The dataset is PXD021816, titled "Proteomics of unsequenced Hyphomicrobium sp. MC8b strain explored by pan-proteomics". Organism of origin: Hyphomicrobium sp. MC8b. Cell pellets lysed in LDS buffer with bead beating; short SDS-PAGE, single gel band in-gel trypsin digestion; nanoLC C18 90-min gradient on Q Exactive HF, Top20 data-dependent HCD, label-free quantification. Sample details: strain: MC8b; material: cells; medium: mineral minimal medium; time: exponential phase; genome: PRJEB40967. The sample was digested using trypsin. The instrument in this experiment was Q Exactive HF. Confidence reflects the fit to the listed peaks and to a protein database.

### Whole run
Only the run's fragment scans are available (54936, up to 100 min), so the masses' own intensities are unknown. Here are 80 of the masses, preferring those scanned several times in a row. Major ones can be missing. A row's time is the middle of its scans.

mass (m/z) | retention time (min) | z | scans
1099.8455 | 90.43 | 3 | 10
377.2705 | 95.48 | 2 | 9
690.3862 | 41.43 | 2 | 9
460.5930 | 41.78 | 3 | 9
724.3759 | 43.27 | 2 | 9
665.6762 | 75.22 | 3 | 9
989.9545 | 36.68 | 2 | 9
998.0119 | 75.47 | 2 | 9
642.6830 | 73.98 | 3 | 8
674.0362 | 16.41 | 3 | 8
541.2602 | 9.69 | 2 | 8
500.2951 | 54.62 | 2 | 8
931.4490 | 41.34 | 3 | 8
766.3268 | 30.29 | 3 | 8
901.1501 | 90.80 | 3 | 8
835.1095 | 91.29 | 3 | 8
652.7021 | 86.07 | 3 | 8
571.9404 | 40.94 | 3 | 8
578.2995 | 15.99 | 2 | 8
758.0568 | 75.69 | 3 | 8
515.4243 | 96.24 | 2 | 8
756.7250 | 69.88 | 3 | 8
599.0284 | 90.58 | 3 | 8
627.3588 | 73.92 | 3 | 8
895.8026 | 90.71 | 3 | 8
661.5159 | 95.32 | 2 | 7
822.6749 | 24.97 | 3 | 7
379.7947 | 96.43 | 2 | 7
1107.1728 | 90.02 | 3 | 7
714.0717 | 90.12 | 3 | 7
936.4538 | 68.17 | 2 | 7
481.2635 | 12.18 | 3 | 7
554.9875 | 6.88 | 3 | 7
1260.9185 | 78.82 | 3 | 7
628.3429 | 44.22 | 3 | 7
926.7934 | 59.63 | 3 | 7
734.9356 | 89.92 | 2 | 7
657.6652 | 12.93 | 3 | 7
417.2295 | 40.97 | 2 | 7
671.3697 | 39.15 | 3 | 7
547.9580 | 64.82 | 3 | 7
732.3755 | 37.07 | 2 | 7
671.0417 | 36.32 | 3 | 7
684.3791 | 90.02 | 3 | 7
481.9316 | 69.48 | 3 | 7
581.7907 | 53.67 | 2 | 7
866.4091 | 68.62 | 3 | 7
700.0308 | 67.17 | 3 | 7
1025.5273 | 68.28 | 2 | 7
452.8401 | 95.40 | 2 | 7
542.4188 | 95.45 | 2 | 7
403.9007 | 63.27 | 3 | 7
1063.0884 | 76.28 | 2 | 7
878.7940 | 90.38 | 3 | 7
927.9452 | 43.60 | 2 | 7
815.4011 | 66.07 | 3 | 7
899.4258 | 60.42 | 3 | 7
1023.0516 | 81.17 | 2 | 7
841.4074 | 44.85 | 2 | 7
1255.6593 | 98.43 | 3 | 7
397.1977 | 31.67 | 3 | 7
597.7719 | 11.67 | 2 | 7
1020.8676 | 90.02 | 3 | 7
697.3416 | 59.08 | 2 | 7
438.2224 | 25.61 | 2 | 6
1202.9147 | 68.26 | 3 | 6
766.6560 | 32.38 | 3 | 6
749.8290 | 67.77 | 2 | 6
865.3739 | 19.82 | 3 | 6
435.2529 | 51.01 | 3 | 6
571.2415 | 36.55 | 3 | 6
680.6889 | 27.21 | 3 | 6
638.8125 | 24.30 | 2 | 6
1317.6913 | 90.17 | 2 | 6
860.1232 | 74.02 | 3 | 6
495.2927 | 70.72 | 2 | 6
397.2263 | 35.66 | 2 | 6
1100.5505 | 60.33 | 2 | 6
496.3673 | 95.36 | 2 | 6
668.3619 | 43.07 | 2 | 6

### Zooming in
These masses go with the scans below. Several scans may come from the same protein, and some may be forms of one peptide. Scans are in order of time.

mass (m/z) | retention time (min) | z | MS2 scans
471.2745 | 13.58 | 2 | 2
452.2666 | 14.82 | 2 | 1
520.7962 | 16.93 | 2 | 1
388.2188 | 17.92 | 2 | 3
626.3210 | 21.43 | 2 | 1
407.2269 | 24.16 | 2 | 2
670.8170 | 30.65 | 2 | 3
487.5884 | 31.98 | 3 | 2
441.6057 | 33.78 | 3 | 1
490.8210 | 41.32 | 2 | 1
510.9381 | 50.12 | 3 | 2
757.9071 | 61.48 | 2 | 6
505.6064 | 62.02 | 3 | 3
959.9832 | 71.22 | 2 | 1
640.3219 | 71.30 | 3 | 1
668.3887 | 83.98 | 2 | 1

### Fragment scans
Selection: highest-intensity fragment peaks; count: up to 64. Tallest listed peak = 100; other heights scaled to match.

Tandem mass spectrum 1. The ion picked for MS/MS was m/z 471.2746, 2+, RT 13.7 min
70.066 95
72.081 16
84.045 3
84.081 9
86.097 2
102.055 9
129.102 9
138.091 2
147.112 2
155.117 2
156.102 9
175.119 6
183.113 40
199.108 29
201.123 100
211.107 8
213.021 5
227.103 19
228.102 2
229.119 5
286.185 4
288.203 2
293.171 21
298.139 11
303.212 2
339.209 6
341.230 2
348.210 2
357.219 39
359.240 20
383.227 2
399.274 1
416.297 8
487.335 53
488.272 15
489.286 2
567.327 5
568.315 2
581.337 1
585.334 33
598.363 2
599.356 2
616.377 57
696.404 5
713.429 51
Best candidate: EVPEAIRK
Certainty: 0.95
Protein: Small ribosomal subunit protein uS5 (rpsE, A0A1I7NCP8, Hyphomicrobium facile)
Fragment assignments: immonium P (70.066); immonium V (72.081); immonium E-H2O (84.045); immonium K-NH3 (84.081); immonium L/I (86.097); a1 (102.055); y1-H2O (129.102); y1 (147.112); internal PE-CO (199.108); a2 (201.123); b2-H2O (211.107); internal PE (227.103); b2 (229.119); y2-NH3 (286.185); internal PEA (298.139); y2 (303.212); internal AIR (341.230); y6-H2O^2+ (348.210); y6^2+ (357.219); y3-NH3 (399.274); y3 (416.297); y4 (487.335); internal PEAIR (567.327); y5-H2O (598.363); y5-NH3 (599.356); y5 (616.377); y6-NH3 (696.404); y6 (713.429)

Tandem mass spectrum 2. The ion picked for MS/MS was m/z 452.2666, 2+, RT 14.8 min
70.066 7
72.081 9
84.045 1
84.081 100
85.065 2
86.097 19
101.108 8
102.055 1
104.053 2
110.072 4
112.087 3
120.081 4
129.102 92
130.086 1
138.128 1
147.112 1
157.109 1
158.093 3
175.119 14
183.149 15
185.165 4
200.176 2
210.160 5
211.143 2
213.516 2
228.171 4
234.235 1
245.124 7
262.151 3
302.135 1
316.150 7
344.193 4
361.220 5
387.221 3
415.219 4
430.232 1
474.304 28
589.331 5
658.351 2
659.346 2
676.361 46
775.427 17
Best candidate: KVSDIVSR
Certainty: 0.99
Protein: Small ribosomal subunit protein uS5 (rpsE, A0A1I7NCP8, Hyphomicrobium facile)
Fragment assignments: immonium V (72.081); immonium K-NH3 (84.081); immonium L/I (86.097); a1 (101.108); immonium R-NH3 (112.087); y1-H2O (157.109); y1-NH3 (158.093); y1 (175.119); a2 (200.176); b2-H2O (210.160); b2-NH3 (211.143); b2 (228.171); y2-NH3 (245.124); y2 (262.151); internal VSD (302.135); internal SDI (316.150); y3-NH3 (344.193); y3 (361.220); internal VSDI (415.219); b4 (430.232); y4 (474.304); y5 (589.331); y6-H2O (658.351); y6 (676.361); y7 (775.427)

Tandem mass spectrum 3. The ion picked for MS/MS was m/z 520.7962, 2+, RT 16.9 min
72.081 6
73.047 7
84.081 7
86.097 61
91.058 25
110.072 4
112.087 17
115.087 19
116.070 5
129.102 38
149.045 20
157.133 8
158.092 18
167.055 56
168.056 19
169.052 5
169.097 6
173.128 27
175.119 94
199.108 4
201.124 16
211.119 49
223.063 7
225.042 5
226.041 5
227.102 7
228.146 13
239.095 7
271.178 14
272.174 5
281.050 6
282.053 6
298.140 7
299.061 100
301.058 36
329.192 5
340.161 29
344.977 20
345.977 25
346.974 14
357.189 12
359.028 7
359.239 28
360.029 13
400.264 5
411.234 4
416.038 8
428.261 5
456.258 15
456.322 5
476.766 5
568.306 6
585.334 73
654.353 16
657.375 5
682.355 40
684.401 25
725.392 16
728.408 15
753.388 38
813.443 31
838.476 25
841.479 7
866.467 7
Best candidate: AREVPEAIR
Certainty: 0.99
Protein: Small ribosomal subunit protein uS5 (rpsE, A0A1I7NCP8, Hyphomicrobium facile)
Fragment assignments: immonium V (72.081); immonium L/I (86.097); immonium R-NH3 (112.087); y1-NH3 (158.092); y1 (175.119); internal PE-CO (199.108); b2-NH3 (211.119); internal PE (227.102); b2 (228.146); y2-NH3 (271.178); internal PEA (298.140); a3 (329.192); b3-NH3 (340.161); b3 (357.189); y3 (359.239); a4 (428.261); b4 (456.258); y8-NH3^2+ (476.766); y5-NH3 (568.306); y5 (585.334); a6 (654.353); b6 (682.355); y6 (684.401); a7 (725.392); b7 (753.388); y7 (813.443); a8 (838.476); b8 (866.467)

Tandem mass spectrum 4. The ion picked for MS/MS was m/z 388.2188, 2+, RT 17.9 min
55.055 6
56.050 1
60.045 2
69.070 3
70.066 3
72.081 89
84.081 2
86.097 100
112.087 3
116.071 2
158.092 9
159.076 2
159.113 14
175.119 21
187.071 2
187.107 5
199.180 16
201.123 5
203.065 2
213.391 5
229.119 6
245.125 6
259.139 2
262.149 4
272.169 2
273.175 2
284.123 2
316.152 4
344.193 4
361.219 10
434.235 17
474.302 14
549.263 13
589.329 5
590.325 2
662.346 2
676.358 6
Compared with scan 2, the neutral mass is about 128.10 Da lighter. The peaks in common include scan 2's y1, y2, y3, y4, y5 and y6.
Best candidate: VSDIVSR
Certainty: 0.99
Protein: Small ribosomal subunit protein uS5 (rpsE, A0A1I7NCP8, Hyphomicrobium facile)
Fragment assignments: immonium S (60.045); immonium V (72.081); immonium L/I (86.097); immonium R-NH3 (112.087); y1-NH3 (158.092); a2 (159.113); y1 (175.119); b2 (187.107); internal DI-CO (201.123); internal SD (203.065); internal DI (229.119); y2-NH3 (245.125); y2 (262.149); b3-H2O (284.123); internal SDI (316.152); y3-NH3 (344.193); y3 (361.219); y4 (474.302); y5 (589.329); y6 (676.358)

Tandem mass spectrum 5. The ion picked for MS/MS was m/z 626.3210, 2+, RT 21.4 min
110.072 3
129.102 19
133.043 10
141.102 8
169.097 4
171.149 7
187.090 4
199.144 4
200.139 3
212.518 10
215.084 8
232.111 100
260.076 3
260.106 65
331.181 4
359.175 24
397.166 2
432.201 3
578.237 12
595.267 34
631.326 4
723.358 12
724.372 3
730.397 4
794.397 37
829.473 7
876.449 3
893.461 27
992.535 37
Best candidate: C(+57.02)VVVAKPC(+57.02)RY
Certainty: 0.99
Protein: Uncharacterized protein (SAMN04488557_2678, A0A1I7NPS6, Hyphomicrobium facile)
Fragment assignments: a1 (133.043); internal VV-CO (171.149); internal VV (199.144); internal AK (200.139); a2 (232.111); b2 (260.106); a3 (331.181); b3 (359.175); y4-NH3 (578.237); y4 (595.267); y5 (723.358); y6 (794.397); y7 (893.461); y8 (992.535)

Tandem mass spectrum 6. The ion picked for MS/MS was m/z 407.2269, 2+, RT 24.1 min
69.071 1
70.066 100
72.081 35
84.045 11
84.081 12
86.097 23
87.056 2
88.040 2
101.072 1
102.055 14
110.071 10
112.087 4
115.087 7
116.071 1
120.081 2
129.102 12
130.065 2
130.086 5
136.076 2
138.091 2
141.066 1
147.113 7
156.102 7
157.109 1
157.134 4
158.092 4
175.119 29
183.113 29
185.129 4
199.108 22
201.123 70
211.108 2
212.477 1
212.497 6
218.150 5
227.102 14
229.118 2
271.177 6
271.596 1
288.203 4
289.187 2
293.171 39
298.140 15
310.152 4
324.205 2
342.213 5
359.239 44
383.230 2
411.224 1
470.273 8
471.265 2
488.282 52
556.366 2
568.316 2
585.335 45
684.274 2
Compared with scan 1, the neutral mass is about 128.10 Da lighter. Shared peaks include that scan's b2. Shifted by that mass: that scan's y2 to 175.119 (y1 here), y3 to 288.203 (y2 here), y4 to 359.239 (y3 here), y5 to 488.282 (y4 here), y6 to 585.335 (y5 here).
Best candidate: EVPEAIR
Certainty: 0.99
Protein: Small ribosomal subunit protein uS5 (rpsE, A0A1I7NCP8, Hyphomicrobium facile)
Fragment assignments: immonium P (70.066); immonium V (72.081); immonium E-H2O (84.045); immonium L/I (86.097); a1 (102.055); immonium R-NH3 (112.087); y1-H2O (157.109); internal AI-CO (157.134); y1-NH3 (158.092); y1 (175.119); internal AI (185.129); internal PE-CO (199.108); a2 (201.123); b2-H2O (211.108); internal PE (227.102); b2 (229.118); y2-NH3 (271.177); y2 (288.203); y5^2+ (293.171); internal PEA (298.140); y3-NH3 (342.213); y3 (359.239); internal PEAI (411.224); y4-H2O (470.273); y4 (488.282); y5 (585.335)

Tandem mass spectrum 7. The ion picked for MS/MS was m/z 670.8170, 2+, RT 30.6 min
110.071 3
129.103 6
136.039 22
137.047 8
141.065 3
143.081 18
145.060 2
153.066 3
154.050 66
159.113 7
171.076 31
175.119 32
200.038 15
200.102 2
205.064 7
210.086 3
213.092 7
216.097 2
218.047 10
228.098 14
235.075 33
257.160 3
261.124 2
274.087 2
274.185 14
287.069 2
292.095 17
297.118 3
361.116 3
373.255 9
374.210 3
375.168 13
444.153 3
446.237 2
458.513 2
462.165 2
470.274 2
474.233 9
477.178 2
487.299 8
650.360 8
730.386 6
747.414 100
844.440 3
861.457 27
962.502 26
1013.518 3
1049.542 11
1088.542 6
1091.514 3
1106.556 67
Best candidate: SM(+15.99)GSTNPYNVVR
Certainty: 0.99
Protein: Small ribosomal subunit protein uS5 (rpsE, A0A1I7NCP8, Hyphomicrobium facile)
Fragment assignments: internal GS (145.060); b2-CH4SO (171.076); y1 (175.119); internal M(+15.99)G (205.064); internal TN (216.097); b3-CH4SO (228.098); b2 (235.075); y2-NH3 (257.160); internal PY (261.124); b3-H2O (274.087); y2 (274.185); b3 (292.095); b4-H2O (361.116); y3 (373.255); y6^2+ (374.210); internal NPY (375.168); b5-H2O (462.165); y4-NH3 (470.274); internal PYNV (474.233); y4 (487.299); y5 (650.360); y6-NH3 (730.386); y6 (747.414); y7 (861.457); y8 (962.502); y9 (1049.542); y10-H2O (1088.542); y10 (1106.556)

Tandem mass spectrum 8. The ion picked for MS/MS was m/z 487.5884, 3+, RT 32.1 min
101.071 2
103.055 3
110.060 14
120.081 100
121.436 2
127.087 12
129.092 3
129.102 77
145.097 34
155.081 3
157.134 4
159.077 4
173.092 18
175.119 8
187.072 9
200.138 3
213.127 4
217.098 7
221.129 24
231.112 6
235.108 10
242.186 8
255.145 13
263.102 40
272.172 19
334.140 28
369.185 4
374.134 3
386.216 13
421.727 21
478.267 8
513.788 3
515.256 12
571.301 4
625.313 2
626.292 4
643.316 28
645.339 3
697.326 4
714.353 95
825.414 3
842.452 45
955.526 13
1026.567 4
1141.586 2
Best candidate: ATFDALKAQENPR
Certainty: 0.99
Protein: Small ribosomal subunit protein uS5 (rpsE, A0A1I7NCP8, Hyphomicrobium facile)
Fragment assignments: immonium Q (101.071); immonium F (120.081); a2 (145.097); b2-H2O (155.081); internal DA-CO (159.077); b2 (173.092); y1 (175.119); internal DA (187.072); internal KA (200.138); internal FD-CO (235.108); internal LK (242.186); y2-NH3 (255.145); internal FD (263.102); y2 (272.172); internal FDA (334.140); y3-NH3 (369.185); y3 (386.216); y7^2+ (421.727); y8^2+ (478.267); y9^2+ (513.788); y4 (515.256); y10^2+ (571.301); y5-NH3 (626.292); y5 (643.316); y6-NH3 (697.326); y6 (714.353); y7-NH3 (825.414); y7 (842.452); y8 (955.526); y9 (1026.567); y10 (1141.586)

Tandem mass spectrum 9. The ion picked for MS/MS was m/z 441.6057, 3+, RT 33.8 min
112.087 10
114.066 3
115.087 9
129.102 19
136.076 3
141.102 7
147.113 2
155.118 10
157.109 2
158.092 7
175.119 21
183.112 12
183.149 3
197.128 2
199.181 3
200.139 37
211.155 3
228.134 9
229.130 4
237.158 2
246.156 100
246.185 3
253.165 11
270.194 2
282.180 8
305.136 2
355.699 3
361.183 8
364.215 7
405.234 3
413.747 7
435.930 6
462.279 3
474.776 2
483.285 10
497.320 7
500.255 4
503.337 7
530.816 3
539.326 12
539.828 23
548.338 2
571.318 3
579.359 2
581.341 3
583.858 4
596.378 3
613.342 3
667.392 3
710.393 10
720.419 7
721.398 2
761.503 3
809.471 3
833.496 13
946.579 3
Best candidate: NLLRVPLRDAR
Certainty: 0.99
Protein: Small ribosomal subunit protein uS5 (rpsE, A0A1I7NCP8, Hyphomicrobium facile)
Fragment assignments: immonium R-NH3 (112.087); y1-H2O (157.109); y1-NH3 (158.092); y1 (175.119); internal VP (197.128); a2 (200.139); b2 (228.134); y2-NH3 (229.130); y2 (246.156); internal LR (270.194); y6-NH3^2+ (355.699); y3 (361.183); y6^2+ (364.215); y7-NH3^2+ (405.234); y7^2+ (413.747); p-NH3^3+ (435.930); y8-NH3^2+ (483.285); b4 (497.320); y4-NH3 (500.255); b9-NH3^2+ (530.816); b9^2+ (539.326); y9-NH3^2+ (539.828); y9^2+ (548.338); b5-NH3 (579.359); y5-NH3 (613.342); y6-NH3 (710.393); y7-NH3 (809.471)

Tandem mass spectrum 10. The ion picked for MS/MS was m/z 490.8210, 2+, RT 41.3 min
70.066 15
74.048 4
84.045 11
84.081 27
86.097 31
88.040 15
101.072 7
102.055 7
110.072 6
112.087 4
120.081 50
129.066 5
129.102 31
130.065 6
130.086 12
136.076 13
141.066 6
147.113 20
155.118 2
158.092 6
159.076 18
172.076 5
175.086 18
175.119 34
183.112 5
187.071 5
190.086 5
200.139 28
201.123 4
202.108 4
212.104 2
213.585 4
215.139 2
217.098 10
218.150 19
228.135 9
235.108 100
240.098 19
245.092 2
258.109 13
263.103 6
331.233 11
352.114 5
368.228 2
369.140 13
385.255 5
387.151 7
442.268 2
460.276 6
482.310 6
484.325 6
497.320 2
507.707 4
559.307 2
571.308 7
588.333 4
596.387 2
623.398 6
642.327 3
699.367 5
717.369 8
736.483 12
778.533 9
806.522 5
Compared with scan 9, the neutral mass is about 342.17 Da lighter. Recurring here: that scan's b2, b4 and y1.
Best candidate: NLLRVPLR
Certainty: 0.95
Protein: Small ribosomal subunit protein uS5 (rpsE, A0A1I7NCP8, Hyphomicrobium facile)
Fragment assignments: immonium P (70.066); immonium L/I (86.097); immonium R-NH3 (112.087); y1-NH3 (158.092); y1 (175.119); a2 (200.139); b2 (228.135); y3-NH3 (368.228); y3 (385.255); p-NH3^2+ (482.310); y4 (484.325); b4 (497.320); b5 (596.387); y5-NH3 (623.398); y6-NH3 (736.483); a7 (778.533); b7 (806.522)

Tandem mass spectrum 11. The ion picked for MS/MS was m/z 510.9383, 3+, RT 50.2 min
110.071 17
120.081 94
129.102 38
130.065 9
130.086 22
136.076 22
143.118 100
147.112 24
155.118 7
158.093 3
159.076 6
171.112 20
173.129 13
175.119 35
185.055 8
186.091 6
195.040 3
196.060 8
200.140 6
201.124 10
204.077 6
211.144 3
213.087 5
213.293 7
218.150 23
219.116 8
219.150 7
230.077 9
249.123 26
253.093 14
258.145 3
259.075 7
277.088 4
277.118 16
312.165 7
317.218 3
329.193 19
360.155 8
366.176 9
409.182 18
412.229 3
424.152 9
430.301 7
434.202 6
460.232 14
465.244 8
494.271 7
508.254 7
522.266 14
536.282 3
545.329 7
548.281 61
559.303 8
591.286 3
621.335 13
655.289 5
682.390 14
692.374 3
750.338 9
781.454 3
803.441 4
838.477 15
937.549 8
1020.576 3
Best candidate: AVFEM(+15.99)VGVHDIVAK
Certainty: 0.99
Protein: Small ribosomal subunit protein uS5 (rpsE, A0A1I7NCP8, Hyphomicrobium facile)
Fragment assignments: immonium H (110.071); immonium F (120.081); y1-H2O (129.102); y1-NH3 (130.086); a2 (143.118); y1 (147.112); b2 (171.112); y2-H2O (200.140); y2-NH3 (201.124); y2 (218.150); internal FE-CO (249.123); internal HD (253.093); internal FE (277.118); y3 (317.218); internal HDI (366.176); internal GVHD (409.182); internal FEM(+15.99) (424.152); y4 (430.301); internal VHDI (465.244); y5 (545.329); y6 (682.390); y7 (781.454); y8 (838.477); y9 (937.549); y10-CH4SO (1020.576)

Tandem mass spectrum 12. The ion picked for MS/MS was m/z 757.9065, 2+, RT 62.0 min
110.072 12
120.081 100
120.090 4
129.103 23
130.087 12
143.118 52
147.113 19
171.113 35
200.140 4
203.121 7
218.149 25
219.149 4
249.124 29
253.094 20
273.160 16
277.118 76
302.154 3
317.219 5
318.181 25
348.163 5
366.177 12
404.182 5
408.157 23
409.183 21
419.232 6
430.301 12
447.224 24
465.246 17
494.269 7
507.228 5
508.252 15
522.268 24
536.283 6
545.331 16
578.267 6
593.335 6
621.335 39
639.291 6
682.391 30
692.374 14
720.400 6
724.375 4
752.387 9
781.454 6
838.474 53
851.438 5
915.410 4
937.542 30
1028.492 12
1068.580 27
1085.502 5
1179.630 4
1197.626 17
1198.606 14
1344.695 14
Relative to scan 11, the neutral mass is about 15.99 Da lighter. The peaks in common include scan 11's y2, y3, y4, y5, y6, y7, y8 and y9.
Best candidate: AVFEMVGVHDIVAK
Certainty: 0.99
Protein: Small ribosomal subunit protein uS5 (rpsE, A0A1I7NCP8, Hyphomicrobium facile)
Fragment assignments: immonium H (110.072); immonium F (120.081); y1-H2O (129.103); y1-NH3 (130.087); a2 (143.118); y1 (147.113); b2 (171.113); y2-H2O (200.140); y2 (218.149); internal FE-CO (249.124); internal HD (253.094); internal FE (277.118); y3 (317.219); b3 (318.181); internal HDI (366.177); internal FEM (408.157); internal GVHD (409.183); a4 (419.232); y4 (430.301); b4 (447.224); internal VHDI (465.246); internal VFEM (507.228); y5 (545.331); b5 (578.267); y6 (682.391); y7 (781.454); y8 (838.474); y9 (937.542); y10 (1068.580); b10 (1085.502); y11-H2O (1179.630); y11 (1197.626); b11 (1198.606); y12 (1344.695)

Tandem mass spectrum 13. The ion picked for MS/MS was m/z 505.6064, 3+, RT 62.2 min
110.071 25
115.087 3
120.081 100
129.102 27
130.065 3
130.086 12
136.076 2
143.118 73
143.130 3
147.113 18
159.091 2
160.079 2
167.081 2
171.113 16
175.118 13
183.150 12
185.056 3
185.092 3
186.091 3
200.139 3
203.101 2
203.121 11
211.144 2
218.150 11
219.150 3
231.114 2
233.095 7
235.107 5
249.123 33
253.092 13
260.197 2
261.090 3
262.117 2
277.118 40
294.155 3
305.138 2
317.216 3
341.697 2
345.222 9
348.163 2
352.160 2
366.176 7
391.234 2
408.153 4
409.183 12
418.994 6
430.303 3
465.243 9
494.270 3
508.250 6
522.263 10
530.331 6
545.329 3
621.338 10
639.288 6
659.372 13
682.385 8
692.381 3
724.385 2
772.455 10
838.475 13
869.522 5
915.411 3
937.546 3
Same neutral mass as scan 12, at another charge and at about the same time. Recurring here: scan 12's y1, y2, y3, y4, y5, y6, y8 and y9.
Best candidate: AVFEMVGVHDIVAK
Certainty: 0.99
Protein: Small ribosomal subunit protein uS5 (rpsE, A0A1I7NCP8, Hyphomicrobium facile)
Fragment assignments: immonium H (110.071); immonium F (120.081); y1-H2O (129.102); y1-NH3 (130.086); a2 (143.118); y1 (147.113); b2 (171.113); y2-H2O (200.139); internal MV-CO (203.121); y2 (218.150); internal MV (231.114); internal EM-CO (233.095); internal FE-CO (249.123); internal HD (253.092); internal EM (261.090); internal FE (277.118); internal GVH (294.155); y3 (317.216); y6^2+ (341.697); internal VHD (352.160); internal HDI (366.176); y7^2+ (391.234); internal GVHD (409.183); y4 (430.303); internal VHDI (465.243); y5 (545.329); y6 (682.385); y8 (838.475); y9 (937.546)

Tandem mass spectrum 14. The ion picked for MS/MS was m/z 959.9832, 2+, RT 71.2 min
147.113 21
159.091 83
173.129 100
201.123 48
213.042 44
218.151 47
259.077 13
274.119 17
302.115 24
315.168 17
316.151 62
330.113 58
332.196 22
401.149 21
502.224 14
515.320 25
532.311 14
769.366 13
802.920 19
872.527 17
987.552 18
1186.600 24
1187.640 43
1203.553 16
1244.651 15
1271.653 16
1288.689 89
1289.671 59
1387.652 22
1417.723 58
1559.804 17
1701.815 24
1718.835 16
Best candidate: SLDWETAEDRLASLNAK
Certainty: 0.99
Fragment assignments: y1 (147.113); immonium W (159.091); a2 (173.129); b2 (201.123); y2 (218.151); internal DW-CO (274.119); internal DW (302.115); y3-NH3 (315.168); b3 (316.151); y3 (332.196); y5 (532.311); y8 (872.527); y9 (987.552); y11 (1187.640); y12-NH3 (1271.653); y12 (1288.689); b12 (1387.652); y13 (1417.723); b15 (1701.815); y15 (1718.835)

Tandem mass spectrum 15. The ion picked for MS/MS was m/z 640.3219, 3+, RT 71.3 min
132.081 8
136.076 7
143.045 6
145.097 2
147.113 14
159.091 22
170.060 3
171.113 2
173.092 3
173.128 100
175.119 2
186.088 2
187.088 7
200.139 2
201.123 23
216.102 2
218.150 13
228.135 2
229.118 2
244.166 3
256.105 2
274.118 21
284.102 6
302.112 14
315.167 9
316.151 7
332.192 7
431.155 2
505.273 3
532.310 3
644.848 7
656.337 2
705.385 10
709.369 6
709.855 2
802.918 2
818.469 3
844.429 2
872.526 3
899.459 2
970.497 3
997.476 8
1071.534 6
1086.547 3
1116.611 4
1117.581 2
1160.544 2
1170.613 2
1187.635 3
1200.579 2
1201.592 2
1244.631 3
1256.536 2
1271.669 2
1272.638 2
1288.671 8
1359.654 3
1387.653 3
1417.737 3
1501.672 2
Same neutral mass as scan 14, at another charge and at about the same time. Shared peaks include scan 14's y1, y2, y3, y5, y8, y11, y12 and y13.
Best candidate: SLDWETAEDRLASLNAK
Certainty: 0.99
Fragment assignments: internal TA-CO (145.097); y1 (147.113); immonium W (159.091); internal TA (173.092); a2 (173.128); internal NA (186.088); y2-H2O (200.139); b2 (201.123); y2 (218.150); internal LN (228.135); internal LD (229.118); internal DW-CO (274.118); internal DW (302.112); y3-NH3 (315.167); b3 (316.151); y3 (332.192); internal DWE (431.155); y5 (532.310); y12^2+ (644.848); y13^2+ (709.369); y8 (872.526); y10 (1116.611); y11-NH3 (1170.613); y11 (1187.635); y12-NH3 (1271.669); y12 (1288.671); a12 (1359.654); b12 (1387.653); y13 (1417.737)

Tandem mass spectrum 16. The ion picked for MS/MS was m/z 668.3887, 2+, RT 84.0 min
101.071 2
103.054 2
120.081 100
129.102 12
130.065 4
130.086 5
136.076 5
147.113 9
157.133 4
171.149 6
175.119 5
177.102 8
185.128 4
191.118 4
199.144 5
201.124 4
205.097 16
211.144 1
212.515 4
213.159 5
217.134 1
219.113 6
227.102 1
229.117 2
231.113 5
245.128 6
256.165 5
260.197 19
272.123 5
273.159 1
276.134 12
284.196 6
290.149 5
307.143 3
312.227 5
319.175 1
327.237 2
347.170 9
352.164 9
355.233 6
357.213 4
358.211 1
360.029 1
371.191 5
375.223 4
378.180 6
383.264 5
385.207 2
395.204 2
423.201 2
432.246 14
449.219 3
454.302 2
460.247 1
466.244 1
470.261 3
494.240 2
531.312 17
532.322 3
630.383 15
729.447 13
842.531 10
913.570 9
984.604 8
Best candidate: FGFAALVVVGDLK
Certainty: 0.99
Protein: Small ribosomal subunit protein uS5 (rpsE, A0A1I7NCP8, Hyphomicrobium facile)
Fragment assignments: immonium F (120.081); y1-H2O (129.102); y1-NH3 (130.086); y1 (147.113); internal AL-CO (157.133); internal VV-CO (171.149); a2 (177.102); internal AL (185.128); internal FA-CO (191.118); internal VV (199.144); internal DL-CO (201.124); b2 (205.097); internal LV (213.159); internal FA (219.113); internal DL (229.117); internal AAL (256.165); y2 (260.197); internal VGD (272.123); internal GFA (276.134); internal ALV (284.196); internal FAA (290.149); internal LVV (312.227); internal GFAA (347.170); b3 (352.164); internal AALV (355.233); y3-H2O (357.213); internal VVGD (371.191); y3 (375.223); internal ALVV (383.264); internal VGDL (385.207); a4 (395.204); b4 (423.201); y4 (432.246); a5 (466.244); b5 (494.240); y5 (531.312); y6 (630.383); y7 (729.447); y8 (842.531); y9 (913.570); y10 (984.604)

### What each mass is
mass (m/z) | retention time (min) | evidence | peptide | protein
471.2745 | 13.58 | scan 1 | EVPEAIRK | rpsE
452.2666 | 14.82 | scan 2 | KVSDIVSR | rpsE
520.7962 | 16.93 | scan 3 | AREVPEAIR | rpsE
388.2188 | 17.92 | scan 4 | VSDIVSR | rpsE
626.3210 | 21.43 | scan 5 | C(+57.02)VVVAKPC(+57.02)RY | Uncharacterized protein (A0A1I7NPS6)
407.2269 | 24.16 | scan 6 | EVPEAIR | rpsE
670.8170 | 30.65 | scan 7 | SM(+15.99)GSTNPYNVVR | rpsE
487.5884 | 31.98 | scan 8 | ATFDALKAQENPR | rpsE
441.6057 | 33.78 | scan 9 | NLLRVPLRDAR | rpsE
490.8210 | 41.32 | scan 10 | NLLRVPLR | rpsE
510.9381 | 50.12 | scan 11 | AVFEM(+15.99)VGVHDIVAK | rpsE
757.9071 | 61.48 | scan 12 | AVFEMVGVHDIVAK | rpsE
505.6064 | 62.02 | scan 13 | AVFEMVGVHDIVAK | rpsE
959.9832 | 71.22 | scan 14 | SLDWETAEDRLASLNAK | -
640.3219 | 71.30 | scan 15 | SLDWETAEDRLASLNAK | -
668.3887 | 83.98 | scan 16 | FGFAALVVVGDLK | rpsE

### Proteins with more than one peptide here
- Scans 1, 2, 3, 4, 6, 7, 8, 9, 10, 11, 12, 13 and 16: 11 peptides of Small ribosomal subunit protein uS5 (rpsE, A0A1I7NCP8, Hyphomicrobium facile). These scans cover residues 40-52, 62-71, 79-89, 123-161 and 170-177 of its 191 residues.